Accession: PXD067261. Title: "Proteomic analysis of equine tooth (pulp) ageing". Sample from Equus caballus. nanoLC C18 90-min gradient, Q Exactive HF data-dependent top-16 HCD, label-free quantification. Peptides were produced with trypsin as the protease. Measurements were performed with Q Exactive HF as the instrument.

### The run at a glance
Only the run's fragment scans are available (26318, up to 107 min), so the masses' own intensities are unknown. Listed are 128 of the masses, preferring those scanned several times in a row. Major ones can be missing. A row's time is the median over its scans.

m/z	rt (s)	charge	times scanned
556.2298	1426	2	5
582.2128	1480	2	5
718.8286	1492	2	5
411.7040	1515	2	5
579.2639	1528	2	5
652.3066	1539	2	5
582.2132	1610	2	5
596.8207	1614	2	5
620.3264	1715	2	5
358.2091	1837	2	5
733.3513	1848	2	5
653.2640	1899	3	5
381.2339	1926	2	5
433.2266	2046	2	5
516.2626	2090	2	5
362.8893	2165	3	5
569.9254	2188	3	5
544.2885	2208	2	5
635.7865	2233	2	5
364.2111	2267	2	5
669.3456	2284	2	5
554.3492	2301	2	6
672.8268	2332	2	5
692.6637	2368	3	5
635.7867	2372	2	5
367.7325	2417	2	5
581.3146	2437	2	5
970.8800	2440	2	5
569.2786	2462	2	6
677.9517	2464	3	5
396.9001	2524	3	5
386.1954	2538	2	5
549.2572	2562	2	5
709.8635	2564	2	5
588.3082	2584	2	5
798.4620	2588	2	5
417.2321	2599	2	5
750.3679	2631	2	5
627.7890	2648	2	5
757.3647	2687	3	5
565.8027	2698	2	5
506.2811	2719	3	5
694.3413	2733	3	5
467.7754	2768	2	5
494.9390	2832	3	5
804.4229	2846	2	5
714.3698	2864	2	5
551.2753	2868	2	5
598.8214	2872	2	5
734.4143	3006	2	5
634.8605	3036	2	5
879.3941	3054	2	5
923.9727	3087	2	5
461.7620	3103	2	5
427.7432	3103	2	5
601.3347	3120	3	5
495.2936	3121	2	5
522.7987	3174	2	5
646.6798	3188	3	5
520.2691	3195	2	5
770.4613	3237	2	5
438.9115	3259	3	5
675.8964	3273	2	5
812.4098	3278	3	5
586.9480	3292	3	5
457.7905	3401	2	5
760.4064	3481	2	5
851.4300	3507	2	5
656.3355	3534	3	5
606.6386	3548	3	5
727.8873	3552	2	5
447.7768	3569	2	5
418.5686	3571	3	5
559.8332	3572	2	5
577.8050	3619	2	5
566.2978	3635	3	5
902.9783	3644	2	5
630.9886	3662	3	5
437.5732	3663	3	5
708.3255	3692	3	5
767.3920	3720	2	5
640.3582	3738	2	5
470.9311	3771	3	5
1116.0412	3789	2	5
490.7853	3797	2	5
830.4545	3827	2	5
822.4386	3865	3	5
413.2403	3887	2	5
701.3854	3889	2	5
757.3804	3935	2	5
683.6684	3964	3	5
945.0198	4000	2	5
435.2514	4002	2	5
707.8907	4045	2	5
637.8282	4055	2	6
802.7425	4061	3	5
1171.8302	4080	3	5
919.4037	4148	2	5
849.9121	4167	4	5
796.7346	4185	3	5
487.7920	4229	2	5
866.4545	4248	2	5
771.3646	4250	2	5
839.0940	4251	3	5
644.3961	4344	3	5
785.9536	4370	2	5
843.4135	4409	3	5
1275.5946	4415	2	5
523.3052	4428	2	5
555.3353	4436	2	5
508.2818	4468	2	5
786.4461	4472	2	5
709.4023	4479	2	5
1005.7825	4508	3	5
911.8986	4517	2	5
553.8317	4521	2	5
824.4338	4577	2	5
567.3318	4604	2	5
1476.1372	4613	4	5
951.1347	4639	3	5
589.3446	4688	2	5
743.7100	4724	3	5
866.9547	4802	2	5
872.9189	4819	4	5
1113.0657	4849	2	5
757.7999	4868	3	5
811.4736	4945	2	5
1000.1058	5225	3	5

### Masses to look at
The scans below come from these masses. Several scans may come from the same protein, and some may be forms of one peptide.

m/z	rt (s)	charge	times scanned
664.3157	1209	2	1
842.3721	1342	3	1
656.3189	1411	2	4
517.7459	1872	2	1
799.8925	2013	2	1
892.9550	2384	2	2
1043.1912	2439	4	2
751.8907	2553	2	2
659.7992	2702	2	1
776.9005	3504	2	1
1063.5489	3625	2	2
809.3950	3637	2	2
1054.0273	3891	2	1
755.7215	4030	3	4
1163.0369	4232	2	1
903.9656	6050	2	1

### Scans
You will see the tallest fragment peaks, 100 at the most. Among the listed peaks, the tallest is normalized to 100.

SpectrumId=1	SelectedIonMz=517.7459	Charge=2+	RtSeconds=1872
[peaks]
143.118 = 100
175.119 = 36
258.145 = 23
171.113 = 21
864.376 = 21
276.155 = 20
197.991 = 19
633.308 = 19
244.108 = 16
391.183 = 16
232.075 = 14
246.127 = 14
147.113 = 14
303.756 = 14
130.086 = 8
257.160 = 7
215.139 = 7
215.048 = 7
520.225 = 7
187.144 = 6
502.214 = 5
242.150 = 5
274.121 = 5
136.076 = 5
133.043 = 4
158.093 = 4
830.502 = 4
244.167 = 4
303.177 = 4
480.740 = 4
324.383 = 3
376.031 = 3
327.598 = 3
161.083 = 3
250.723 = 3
Peak assignments:
| m/z | ion |
|---|---|
| 130.086 | y1-NH3 |
| 133.043 | imm C(cam) |
| 143.118 | a2 |
| 147.113 | y1 |
| 171.113 | b2 |
| 232.075 | AC[+57.0215] internal |
| 242.150 | b3 |
| 246.127 | C[+57.0215]L-CO internal |
| 258.145 | y2-H2O |
| 274.121 | C[+57.0215]L internal |
| 276.155 | y2 |
| 391.183 | y3 |
| 502.214 | y4-H2O |
| 520.225 | y4 |
| 633.308 | y5 |
| 864.376 | y7 |
Match: GIAC[+57.0215]LEDEK
Match confidence: 99%
Source protein: Synemin (SYNM, A0A9L0S1K2)

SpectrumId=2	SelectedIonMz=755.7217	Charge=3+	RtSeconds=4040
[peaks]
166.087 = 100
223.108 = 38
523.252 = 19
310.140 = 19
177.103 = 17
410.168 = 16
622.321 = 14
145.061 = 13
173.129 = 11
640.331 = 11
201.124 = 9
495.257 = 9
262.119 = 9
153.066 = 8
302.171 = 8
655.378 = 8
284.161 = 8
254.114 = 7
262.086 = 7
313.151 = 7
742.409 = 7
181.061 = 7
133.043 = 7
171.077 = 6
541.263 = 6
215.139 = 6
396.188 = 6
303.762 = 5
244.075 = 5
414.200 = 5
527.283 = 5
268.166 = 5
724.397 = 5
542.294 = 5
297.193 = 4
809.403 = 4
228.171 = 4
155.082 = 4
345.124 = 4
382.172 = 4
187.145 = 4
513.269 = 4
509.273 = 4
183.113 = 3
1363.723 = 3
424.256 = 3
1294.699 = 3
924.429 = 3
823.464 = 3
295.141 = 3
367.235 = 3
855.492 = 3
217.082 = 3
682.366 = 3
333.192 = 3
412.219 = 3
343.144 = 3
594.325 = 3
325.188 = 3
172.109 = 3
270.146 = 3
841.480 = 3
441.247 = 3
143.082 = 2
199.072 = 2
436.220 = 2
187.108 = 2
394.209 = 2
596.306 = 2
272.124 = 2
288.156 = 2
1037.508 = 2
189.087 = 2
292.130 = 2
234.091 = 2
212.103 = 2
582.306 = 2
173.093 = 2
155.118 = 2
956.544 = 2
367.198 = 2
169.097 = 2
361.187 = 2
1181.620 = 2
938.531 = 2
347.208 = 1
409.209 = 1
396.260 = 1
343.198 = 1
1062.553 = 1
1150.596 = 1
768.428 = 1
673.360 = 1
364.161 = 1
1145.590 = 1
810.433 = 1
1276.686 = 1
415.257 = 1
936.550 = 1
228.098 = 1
Peak assignments:
| m/z | ion |
|---|---|
| 133.043 | imm C(cam) |
| 145.061 | SG internal |
| 155.082 | GP internal |
| 166.087 | y1 |
| 169.097 | VS-H2O internal |
| 173.129 | LS-CO internal |
| 183.113 | LS-H2O internal |
| 187.108 | VS internal |
| 187.145 | TL-CO internal |
| 189.087 | a2 |
| 199.072 | b2-H2O |
| 201.124 | LS internal |
| 212.103 | GPG internal |
| 215.139 | TL internal |
| 217.082 | b2 |
| 223.108 | y2 |
| 228.171 | VK internal |
| 234.091 | TC[+57.0215]-CO internal |
| 244.075 | TC[+57.0215]-H2O internal |
| 262.086 | TC[+57.0215] internal |
| 268.166 | PGL internal |
| 270.146 | TVS-H2O internal |
| 284.161 | TLS-H2O internal |
| 288.156 | TVS internal |
| 292.130 | y3-H2O |
| 295.141 | PSQ-H2O internal |
| 302.171 | TLS internal |
| 310.140 | y3 |
| 313.151 | PSQ internal |
| 325.188 | GPGL internal |
| 343.198 | QTL internal |
| 367.235 | PGLV internal |
| 409.209 | y4 |
| 410.168 | b5-H2O |
| 414.200 | PSQT internal |
| 415.257 | TLSL internal |
| 441.247 | KPSQ internal |
| 513.269 | a6 |
| 523.252 | b6-H2O |
| 527.283 | PSQTL internal |
| 541.263 | b6 |
| 582.306 | b12-H2O^2 |
| 622.321 | b7-H2O |
| 640.331 | b7 |
| 682.366 | b14-H2O^2 |
| 768.428 | b8 |
| 1062.553 | b11-H2O |
| 1181.620 | b12 |
| 1276.686 | b13-H2O |
| 1294.699 | b13 |
| 1363.723 | b14-H2O |
Match: ESGPGLVKPSQTLSLTC[+57.0215]TVSGF
Match confidence: 90%
Source protein: Immunoglobulin heavy constant mu (IGHM, H9GZQ9)

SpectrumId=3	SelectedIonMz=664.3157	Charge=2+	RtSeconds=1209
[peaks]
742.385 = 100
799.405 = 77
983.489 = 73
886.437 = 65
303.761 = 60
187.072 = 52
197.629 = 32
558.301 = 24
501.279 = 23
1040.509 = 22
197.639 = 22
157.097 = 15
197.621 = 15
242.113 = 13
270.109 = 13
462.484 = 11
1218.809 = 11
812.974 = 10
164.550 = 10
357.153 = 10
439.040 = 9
Peak assignments:
| m/z | ion |
|---|---|
| 187.072 | b2 |
| 242.113 | GPS internal |
| 270.109 | b3-H2O |
| 501.279 | y5 |
| 558.301 | y6 |
| 742.385 | y8 |
| 799.405 | y9 |
| 886.437 | y10 |
| 983.489 | y11 |
| 1040.509 | y12 |
Match: GETGPSGP[+15.9949]AGPTGAR
Match confidence: 75%
Source protein: Collagen type I alpha 1 chain (COL1A1, A0A9L0RB71), if the peptide is right

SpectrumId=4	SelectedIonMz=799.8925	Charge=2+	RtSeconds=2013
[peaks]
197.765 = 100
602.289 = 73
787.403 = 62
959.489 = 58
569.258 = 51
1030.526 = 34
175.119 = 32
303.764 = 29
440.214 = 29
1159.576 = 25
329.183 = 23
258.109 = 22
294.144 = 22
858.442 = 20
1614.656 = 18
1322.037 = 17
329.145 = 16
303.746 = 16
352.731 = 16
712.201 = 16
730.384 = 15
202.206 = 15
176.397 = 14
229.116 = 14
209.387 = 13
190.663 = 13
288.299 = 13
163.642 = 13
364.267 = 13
Peak assignments:
| m/z | ion |
|---|---|
| 175.119 | y1 |
| 329.183 | AEK internal |
| 569.258 | b5 |
| 730.384 | y7 |
| 787.403 | y8 |
| 1030.526 | y10 |
Match: [-17.0265]-QEAEKDKGEQGGALR
Match confidence: 60%
Source protein: Butyrophilin like 9 (BTNL9, A0A9L0TKN6), if the peptide is right

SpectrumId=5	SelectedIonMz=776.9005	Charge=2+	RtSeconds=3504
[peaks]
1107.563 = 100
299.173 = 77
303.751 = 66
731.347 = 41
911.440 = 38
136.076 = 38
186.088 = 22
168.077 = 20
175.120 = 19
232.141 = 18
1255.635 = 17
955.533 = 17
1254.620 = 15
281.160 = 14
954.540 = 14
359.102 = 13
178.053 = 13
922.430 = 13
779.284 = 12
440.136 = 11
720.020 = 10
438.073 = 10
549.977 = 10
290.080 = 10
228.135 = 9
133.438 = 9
Peak assignments:
| m/z | ion |
|---|---|
| 136.076 | imm Y |
| 168.077 | b2-H2O |
| 175.120 | y1 |
| 186.088 | b2 |
| 228.135 | VQ internal |
| 281.160 | b3-H2O |
| 299.173 | b3 |
| 911.440 | y7 |
| 1107.563 | y9 |
| 1254.620 | y10 |
Match: QGIFPVSYVQVC[+57.0215]R
Match confidence: 90%
Source protein: Vinexin (SORBS3, F6SP93)

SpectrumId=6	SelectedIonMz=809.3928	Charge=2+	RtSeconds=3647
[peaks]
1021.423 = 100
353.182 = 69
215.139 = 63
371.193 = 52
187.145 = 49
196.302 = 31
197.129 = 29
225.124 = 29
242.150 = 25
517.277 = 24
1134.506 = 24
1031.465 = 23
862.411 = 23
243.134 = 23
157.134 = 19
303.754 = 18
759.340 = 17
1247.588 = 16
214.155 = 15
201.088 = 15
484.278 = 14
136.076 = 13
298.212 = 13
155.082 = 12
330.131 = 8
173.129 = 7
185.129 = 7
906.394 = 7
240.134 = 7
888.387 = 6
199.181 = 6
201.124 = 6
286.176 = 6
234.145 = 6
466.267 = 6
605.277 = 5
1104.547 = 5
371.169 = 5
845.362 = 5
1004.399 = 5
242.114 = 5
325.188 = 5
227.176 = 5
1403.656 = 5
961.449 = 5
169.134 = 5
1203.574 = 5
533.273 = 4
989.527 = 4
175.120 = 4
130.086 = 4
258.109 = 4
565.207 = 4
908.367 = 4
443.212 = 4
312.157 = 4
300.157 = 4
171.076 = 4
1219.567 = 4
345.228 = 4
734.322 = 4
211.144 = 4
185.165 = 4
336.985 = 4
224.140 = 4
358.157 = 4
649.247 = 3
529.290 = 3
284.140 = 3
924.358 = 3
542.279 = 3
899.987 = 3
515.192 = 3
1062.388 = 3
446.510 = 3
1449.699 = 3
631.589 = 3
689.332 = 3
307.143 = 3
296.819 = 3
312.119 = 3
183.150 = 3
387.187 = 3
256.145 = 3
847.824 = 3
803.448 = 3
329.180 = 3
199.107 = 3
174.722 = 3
Peak assignments:
| m/z | ion |
|---|---|
| 183.150 | LP-CO internal |
| 199.181 | IL-CO internal |
| 211.144 | LP internal |
| 214.155 | IQ-CO internal |
| 215.139 | a2 |
| 225.124 | b2-H2O |
| 227.176 | IL internal |
| 242.150 | IQ internal |
| 243.134 | b2 |
| 353.182 | b3-H2O |
| 371.193 | b3 |
| 466.267 | b4-H2O |
| 484.278 | b4 |
| 529.290 | PFQR internal |
| 649.247 | y5 |
| 759.340 | PFQRDD internal |
| 1004.399 | y8-NH3 |
| 1021.423 | y8 |
| 1134.506 | y9 |
| 1247.588 | y10 |
Match: EIQILPFQRDDED
Match confidence: 99%
Source protein: Inositol-1-monophosphatase (IMPA1, F6T4X6)

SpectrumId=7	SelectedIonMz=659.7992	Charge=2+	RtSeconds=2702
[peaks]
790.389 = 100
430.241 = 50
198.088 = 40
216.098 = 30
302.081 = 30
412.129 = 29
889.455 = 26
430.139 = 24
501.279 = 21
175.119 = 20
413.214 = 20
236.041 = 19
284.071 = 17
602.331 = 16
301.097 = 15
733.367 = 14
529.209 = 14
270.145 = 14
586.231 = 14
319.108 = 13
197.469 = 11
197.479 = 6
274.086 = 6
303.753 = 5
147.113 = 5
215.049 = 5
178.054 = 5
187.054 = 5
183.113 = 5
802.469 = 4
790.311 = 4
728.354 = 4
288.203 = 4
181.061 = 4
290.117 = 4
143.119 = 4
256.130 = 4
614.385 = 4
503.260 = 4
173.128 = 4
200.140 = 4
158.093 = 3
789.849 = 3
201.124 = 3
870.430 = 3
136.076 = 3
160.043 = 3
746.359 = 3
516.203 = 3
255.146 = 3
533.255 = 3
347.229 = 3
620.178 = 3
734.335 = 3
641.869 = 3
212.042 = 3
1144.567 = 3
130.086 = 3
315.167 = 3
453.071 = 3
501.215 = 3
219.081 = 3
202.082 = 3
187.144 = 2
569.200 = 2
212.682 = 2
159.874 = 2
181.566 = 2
Peak assignments:
| m/z | ion |
|---|---|
| 158.093 | y1-NH3 |
| 175.119 | y1 |
| 187.054 | a2 |
| 198.088 | SQ-H2O internal |
| 215.049 | b2 |
| 216.098 | SQ internal |
| 256.130 | PGT internal |
| 270.145 | TAP internal |
| 274.086 | a3 |
| 284.071 | b3-H2O |
| 290.117 | GMT internal |
| 302.081 | b3 |
| 315.167 | SQV internal |
| 412.129 | b4-H2O |
| 413.214 | y4-NH3 |
| 430.139 | b4 |
| 430.241 | y4 |
| 501.215 | a5 |
| 501.279 | y5 |
| 529.209 | b5 |
| 569.200 | b6-NH3 |
| 586.231 | b6 |
| 602.331 | y6 |
| 733.367 | y7 |
| 790.389 | y8 |
| 889.455 | y9 |
Match: C[+39.9949]ASQVGMTAPGTR
Match confidence: 75%
Source protein: Calponin (CNN2, A0A3Q2HEE5), if the peptide is right

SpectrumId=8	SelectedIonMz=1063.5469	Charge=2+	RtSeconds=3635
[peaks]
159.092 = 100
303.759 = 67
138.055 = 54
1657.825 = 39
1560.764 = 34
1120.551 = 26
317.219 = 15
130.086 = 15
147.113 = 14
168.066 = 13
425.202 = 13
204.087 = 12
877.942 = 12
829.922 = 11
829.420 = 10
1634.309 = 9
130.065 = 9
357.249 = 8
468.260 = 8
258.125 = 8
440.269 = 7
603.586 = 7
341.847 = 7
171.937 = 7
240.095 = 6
Peak assignments:
| m/z | ion |
|---|---|
| 130.086 | y1-NH3 |
| 147.113 | y1 |
| 159.092 | imm W |
| 258.125 | AW internal |
| 317.219 | y3 |
| 425.202 | PPTE internal |
| 440.269 | a4 |
| 468.260 | b4 |
| 829.420 | y17^2 |
| 829.922 | y17^2 iso1 |
| 877.942 | y18^2 |
| 1120.551 | y12 |
| 1560.764 | y16 |
| 1657.825 | y17 |
Match: IAWPPPTELGSSGSGLEEGIK at M+1
Match confidence: 90%
Source protein: LIM domain and actin binding 1 (LIMA1, F6R0Q5)

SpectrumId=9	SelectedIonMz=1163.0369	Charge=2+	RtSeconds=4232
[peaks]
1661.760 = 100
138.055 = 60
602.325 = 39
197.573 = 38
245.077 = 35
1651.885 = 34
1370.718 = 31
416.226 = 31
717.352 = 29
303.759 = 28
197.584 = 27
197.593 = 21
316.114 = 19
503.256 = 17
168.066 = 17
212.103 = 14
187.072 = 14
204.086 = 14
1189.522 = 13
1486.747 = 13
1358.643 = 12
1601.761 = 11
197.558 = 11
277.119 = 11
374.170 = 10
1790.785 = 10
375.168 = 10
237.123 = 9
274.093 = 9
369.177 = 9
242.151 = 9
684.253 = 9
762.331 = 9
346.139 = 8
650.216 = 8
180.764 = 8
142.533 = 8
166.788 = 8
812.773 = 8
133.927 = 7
Peak assignments:
| m/z | ion |
|---|---|
| 187.072 | b2 |
| 316.114 | b3 |
| 374.170 | PFE internal |
| 416.226 | y4 |
| 503.256 | y5 |
| 602.325 | y6 |
| 717.352 | y7 |
| 1189.522 | y11 |
| 1661.760 | y15 |
Match: ADEFSIPFEVEEVDDVSPGSR at M+1
Match confidence: 90%
Source protein: Synemin (SYNM, A0A9L0S1K2)

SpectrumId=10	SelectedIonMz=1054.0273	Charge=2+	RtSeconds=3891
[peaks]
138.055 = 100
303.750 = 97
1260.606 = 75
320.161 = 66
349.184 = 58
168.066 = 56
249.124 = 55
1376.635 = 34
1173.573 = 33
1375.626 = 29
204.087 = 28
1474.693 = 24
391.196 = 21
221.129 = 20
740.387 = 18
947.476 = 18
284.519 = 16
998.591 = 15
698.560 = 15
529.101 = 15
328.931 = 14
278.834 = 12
Peak assignments:
| m/z | ion |
|---|---|
| 221.129 | a2 |
| 249.124 | b2 |
| 320.161 | b3 |
| 349.184 | y3 |
| 947.476 | y9 |
| 1173.573 | y11 |
| 1260.606 | y12 |
| 1375.626 | y13 |
| 1376.635 | y13 iso1 |
| 1474.693 | y14 |
Match: TFALAGAVDSPELGELADSSR at M+1
Match confidence: 90%
Source protein: Synemin (SYNM, A0A9L0S1K2)

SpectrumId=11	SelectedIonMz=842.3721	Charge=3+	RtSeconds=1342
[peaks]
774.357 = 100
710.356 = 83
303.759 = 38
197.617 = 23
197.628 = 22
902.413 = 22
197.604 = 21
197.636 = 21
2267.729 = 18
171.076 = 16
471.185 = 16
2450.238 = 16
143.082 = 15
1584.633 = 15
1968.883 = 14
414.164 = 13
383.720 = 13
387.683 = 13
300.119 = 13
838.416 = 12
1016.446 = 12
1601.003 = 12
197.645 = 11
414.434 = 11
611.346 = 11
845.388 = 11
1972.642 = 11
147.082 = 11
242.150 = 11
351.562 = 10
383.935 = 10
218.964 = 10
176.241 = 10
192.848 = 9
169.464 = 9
Peak assignments:
| m/z | ion |
|---|---|
| 300.119 | GEP[+15.9949] internal |
| 387.683 | y7^2 |
| 414.164 | b5 |
| 471.185 | P[+15.9949]GENG internal |
| 710.356 | y7-CH4SO |
| 774.357 | y7 |
| 838.416 | y9-CH4SO |
| 845.388 | y8 |
| 902.413 | y9 |
| 1016.446 | y10 |
Match: GDAGP[+15.9949]AGPKGEP[+15.9949]GSP[+15.9949]GENGAP[+15.9949]GQM[+15.9949]GPR
Match confidence: 15%
Lower-ranked matches: GDAGPAGP[+15.9949]KGEP[+15.9949]GSP[+15.9949]GENGAP[+15.9949]GQM[+15.9949]GPR (10%); GDAGP[+15.9949]AGPKGEP[+15.9949]GSP[+15.9949]GENGAP[+15.9949]GQMGP[+15.9949]R (5%)
Source protein: Collagen type I alpha 1 chain (COL1A1, A0A9L0RB71), if the peptide is right

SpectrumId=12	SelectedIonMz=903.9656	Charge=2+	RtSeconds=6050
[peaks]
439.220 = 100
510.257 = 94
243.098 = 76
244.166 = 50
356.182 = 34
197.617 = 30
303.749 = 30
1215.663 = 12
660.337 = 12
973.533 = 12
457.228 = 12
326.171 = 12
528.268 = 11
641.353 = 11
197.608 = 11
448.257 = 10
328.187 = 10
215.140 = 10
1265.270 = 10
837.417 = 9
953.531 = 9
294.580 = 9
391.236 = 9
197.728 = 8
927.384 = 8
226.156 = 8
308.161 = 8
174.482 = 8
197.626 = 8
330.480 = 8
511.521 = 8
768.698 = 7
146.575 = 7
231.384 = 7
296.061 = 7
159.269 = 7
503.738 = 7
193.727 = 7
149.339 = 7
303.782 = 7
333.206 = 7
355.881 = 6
Peak assignments:
| m/z | ion |
|---|---|
| 215.140 | LT internal |
| 226.156 | y2-H2O |
| 243.098 | b2 |
| 244.166 | y2 |
| 328.187 | a3 |
| 356.182 | b3 |
| 391.236 | y3 |
| 439.220 | b4-H2O |
| 448.257 | y4 |
| 457.228 | b4 |
| 510.257 | b5-H2O |
| 528.268 | b5 |
| 641.353 | b6 |
| 660.337 | y6-CH4SO |
| 837.417 | y7 |
| 973.533 | y9-CH4SO |
| 1215.663 | y11-CH4SO |
Match: [+42.0106]-AELTALESLIEM[+15.9949]GFPK
Match confidence: 99%
Source protein: UBX domain-containing protein 1 (UBXN1, F6S4B7)

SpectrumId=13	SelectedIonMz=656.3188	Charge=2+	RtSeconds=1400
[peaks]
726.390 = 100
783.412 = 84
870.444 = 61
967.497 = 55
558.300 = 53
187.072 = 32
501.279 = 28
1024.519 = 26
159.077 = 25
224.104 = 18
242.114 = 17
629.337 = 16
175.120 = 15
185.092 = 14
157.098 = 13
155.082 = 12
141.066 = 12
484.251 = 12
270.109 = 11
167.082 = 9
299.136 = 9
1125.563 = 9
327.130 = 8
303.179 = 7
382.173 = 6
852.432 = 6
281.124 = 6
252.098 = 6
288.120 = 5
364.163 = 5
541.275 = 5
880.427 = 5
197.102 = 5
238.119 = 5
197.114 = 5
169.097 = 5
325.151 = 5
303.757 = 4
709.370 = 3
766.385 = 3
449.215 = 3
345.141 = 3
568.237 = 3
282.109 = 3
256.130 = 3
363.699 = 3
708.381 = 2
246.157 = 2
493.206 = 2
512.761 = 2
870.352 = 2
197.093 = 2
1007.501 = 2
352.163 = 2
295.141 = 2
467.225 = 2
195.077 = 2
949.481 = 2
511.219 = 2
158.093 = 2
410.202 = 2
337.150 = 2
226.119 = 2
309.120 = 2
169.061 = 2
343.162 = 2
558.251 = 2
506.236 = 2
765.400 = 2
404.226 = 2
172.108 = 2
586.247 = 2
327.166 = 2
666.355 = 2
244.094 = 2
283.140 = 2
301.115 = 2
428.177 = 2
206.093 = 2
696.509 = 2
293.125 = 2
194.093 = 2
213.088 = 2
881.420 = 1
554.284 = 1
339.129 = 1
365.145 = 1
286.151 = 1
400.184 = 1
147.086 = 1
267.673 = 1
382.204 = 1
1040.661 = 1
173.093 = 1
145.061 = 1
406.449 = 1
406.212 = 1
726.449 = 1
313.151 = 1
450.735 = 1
Peak assignments:
| m/z | ion |
|---|---|
| 145.061 | SG internal |
| 155.082 | GP internal |
| 157.098 | PS-CO internal |
| 158.093 | y1-NH3 |
| 159.077 | a2 |
| 167.082 | PS-H2O internal |
| 169.061 | b2-H2O |
| 169.097 | PA internal |
| 175.120 | y1 |
| 185.092 | PS internal |
| 187.072 | b2 |
| 224.104 | GPS-H2O internal |
| 226.119 | GPA internal |
| 238.119 | TGP-H2O internal |
| 242.114 | GPS internal |
| 246.157 | y2 |
| 256.130 | TGP internal |
| 270.109 | b3-H2O |
| 283.140 | GPAG internal |
| 286.151 | y3-NH3 |
| 288.120 | b3 |
| 299.136 | GPSG internal |
| 303.179 | y3 |
| 313.151 | SGPA internal |
| 327.130 | b4-H2O |
| 327.166 | AGPT internal |
| 343.162 | TGPS internal |
| 345.141 | b4 |
| 363.699 | y8^2 |
| 404.226 | y4 |
| 410.202 | PSGPA internal |
| 467.225 | PSGPAG internal |
| 484.251 | y11^2 |
| 501.279 | y5 |
| 511.219 | b6-H2O |
| 512.761 | y12^2 |
| 541.275 | y6-NH3 |
| 554.284 | y13-H2O^2 |
| 558.251 | a7 |
| 558.300 | y6 |
| 568.237 | b7-H2O |
| 586.247 | b7 |
| 629.337 | y7 |
| 708.381 | y8-H2O |
| 709.370 | y8-NH3 |
| 726.390 | y8 |
| 765.400 | y9-H2O |
| 766.385 | y9-NH3 |
| 783.412 | y9 |
| 852.432 | y10-H2O |
| 870.444 | y10 |
| 949.481 | y11-H2O |
| 967.497 | y11 |
| 1007.501 | y12-NH3 |
| 1024.519 | y12 |
| 1125.563 | y13 |
Match: GETGPSGPAGPTGAR
Match confidence: 99%
Source protein: Collagen type I alpha 1 chain (COL1A1, A0A9L0RB71)

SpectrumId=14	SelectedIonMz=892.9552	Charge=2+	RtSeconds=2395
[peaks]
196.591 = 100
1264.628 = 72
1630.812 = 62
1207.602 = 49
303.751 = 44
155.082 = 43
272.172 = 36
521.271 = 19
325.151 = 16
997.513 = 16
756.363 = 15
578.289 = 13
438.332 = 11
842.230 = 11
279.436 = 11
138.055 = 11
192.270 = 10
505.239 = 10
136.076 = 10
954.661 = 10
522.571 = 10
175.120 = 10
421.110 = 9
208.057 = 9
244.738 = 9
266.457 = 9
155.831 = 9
Peak assignments:
| m/z | ion |
|---|---|
| 155.082 | b2 |
| 175.120 | y1 |
| 325.151 | b4 |
| 505.239 | y5 |
| 521.271 | b6 |
| 578.289 | b7 |
| 756.363 | y8 |
| 997.513 | y11 |
| 1207.602 | y13 |
| 1264.628 | y14 |
| 1630.812 | y18 |
Match: GPP[+15.9949]GPVGPP[+15.9949]GLAGPPGESGR
Match confidence: 35%
Source protein: Collagen type I alpha 1 chain (COL1A1, A0A9L0RB71), if the peptide is right

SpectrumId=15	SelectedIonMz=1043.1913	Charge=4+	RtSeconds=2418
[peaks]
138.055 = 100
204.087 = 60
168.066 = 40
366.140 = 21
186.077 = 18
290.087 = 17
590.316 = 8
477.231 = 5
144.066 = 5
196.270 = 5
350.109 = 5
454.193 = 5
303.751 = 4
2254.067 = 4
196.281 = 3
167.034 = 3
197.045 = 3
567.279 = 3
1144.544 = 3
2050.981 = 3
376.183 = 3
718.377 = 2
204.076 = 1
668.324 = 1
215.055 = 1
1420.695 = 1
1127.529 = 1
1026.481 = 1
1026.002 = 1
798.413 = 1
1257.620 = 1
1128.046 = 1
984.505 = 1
Peak assignments:
| m/z | ion |
|---|---|
| 138.055 | HexNAc fragment |
| 144.066 | HexNAc fragment |
| 168.066 | HexNAc-2H2O |
| 186.077 | HexNAc-H2O |
| 204.087 | HexNAc |
| 366.140 | HexHexNAc |
| 590.316 | y6 |
| 798.413 | y8 |
| 984.505 | y10 |
| 1026.002 | Y0^2 |
| 1144.544 | y11 |
| 1257.620 | y12 |
| 1420.695 | y13 |
| 2050.981 | Y0 |
| 2254.067 | Y1 |
Match: SSLNQTYIC[+57.0215]SVAHPASSTK with an N-glycan of about 2118 Da, composition not settled, taking the precursor as the M+1 isotope peak
Match confidence: 90%
Source protein: Immunoglobulin heavy constant mu (IGHM, H9GZQ9)

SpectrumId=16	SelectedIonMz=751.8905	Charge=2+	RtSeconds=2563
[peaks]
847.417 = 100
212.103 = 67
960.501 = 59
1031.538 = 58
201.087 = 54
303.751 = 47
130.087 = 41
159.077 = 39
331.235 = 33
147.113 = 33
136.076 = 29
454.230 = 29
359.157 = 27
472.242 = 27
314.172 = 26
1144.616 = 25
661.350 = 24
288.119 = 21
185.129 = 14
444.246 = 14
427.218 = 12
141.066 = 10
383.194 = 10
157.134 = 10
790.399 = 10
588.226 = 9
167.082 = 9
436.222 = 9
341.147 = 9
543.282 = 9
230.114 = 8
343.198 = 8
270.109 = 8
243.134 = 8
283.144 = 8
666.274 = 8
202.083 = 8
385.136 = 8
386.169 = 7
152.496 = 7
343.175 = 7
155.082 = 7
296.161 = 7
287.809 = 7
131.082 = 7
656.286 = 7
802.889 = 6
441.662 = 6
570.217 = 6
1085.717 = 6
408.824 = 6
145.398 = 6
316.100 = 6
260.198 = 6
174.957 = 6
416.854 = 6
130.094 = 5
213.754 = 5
Peak assignments:
| m/z | ion |
|---|---|
| 130.087 | y1-NH3 |
| 131.082 | a2 |
| 141.066 | b2-H2O |
| 147.113 | y1 |
| 157.134 | LA-CO internal |
| 159.077 | b2 |
| 185.129 | LA internal |
| 201.087 | AE internal |
| 202.083 | NS internal |
| 212.103 | b3-H2O |
| 230.114 | b3 |
| 243.134 | EL internal |
| 260.198 | y2 |
| 270.109 | SAE-H2O internal |
| 288.119 | SAE internal |
| 296.161 | AEL-H2O internal |
| 314.172 | AEL internal |
| 331.235 | y3 |
| 341.147 | b4-H2O |
| 359.157 | b4 |
| 444.246 | a5 |
| 454.230 | b5-H2O |
| 472.242 | b5 |
| 543.282 | b6 |
| 661.350 | y6 |
| 790.399 | y7 |
| 847.417 | y8 |
| 960.501 | y9 |
| 1031.538 | y10 |
| 1144.616 | y11 |
Match: ASAELALGENSEALK
Match confidence: 99%
Source protein: Aspartate aminotransferase, mitochondrial (GOT2, P08907)

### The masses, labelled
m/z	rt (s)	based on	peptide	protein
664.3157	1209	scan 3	GETGPSGP[+15.9949]AGPTGAR (uncertain)	COL1A1, if the peptide is right
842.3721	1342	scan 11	GDAGP[+15.9949]AGPKGEP[+15.9949]GSP[+15.9949]GENGAP[+15.9949]GQM[+15.9949]GPR (only a guess)	COL1A1, if the peptide is right
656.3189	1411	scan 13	GETGPSGPAGPTGAR	COL1A1
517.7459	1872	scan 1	GIAC[+57.0215]LEDEK	SYNM
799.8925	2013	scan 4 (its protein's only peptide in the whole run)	[-17.0265]-QEAEKDKGEQGGALR (uncertain)	BTNL9, if the peptide is right (rests on one peptide)
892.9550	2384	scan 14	GPP[+15.9949]GPVGPP[+15.9949]GLAGPPGESGR (only a guess)	COL1A1, if the peptide is right
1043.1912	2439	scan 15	SSLNQTYIC[+57.0215]SVAHPASSTK with an N-glycan of about 2118 Da, composition not settled, taking the precursor as the M+1 isotope peak	IGHM
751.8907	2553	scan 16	ASAELALGENSEALK	GOT2
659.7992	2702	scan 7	C[+39.9949]ASQVGMTAPGTR (uncertain)	CNN2, if the peptide is right
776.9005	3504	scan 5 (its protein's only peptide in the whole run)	QGIFPVSYVQVC[+57.0215]R	SORBS3 (rests on one peptide)
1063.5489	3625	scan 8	IAWPPPTELGSSGSGLEEGIK at M+1	LIMA1
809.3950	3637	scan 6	EIQILPFQRDDED	IMPA1
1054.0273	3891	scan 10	TFALAGAVDSPELGELADSSR at M+1	SYNM
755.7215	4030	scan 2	ESGPGLVKPSQTLSLTC[+57.0215]TVSGF	IGHM
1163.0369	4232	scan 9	ADEFSIPFEVEEVDDVSPGSR at M+1	SYNM
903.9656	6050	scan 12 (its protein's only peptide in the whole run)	[+42.0106]-AELTALESLIEM[+15.9949]GFPK	UBXN1 (rests on one peptide)

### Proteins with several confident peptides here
- Scans 1, 9 and 10: 3 peptides of Synemin (SYNM, A0A9L0S1K2). These scans cover residues 272-280, 761-781 and 1419-1439 of its 1568 residues.
- Scans 2 and 15: 2 peptides of Immunoglobulin heavy constant mu (IGHM, H9GZQ9). These scans cover residues 25-46 and 203-221 of its 525 residues.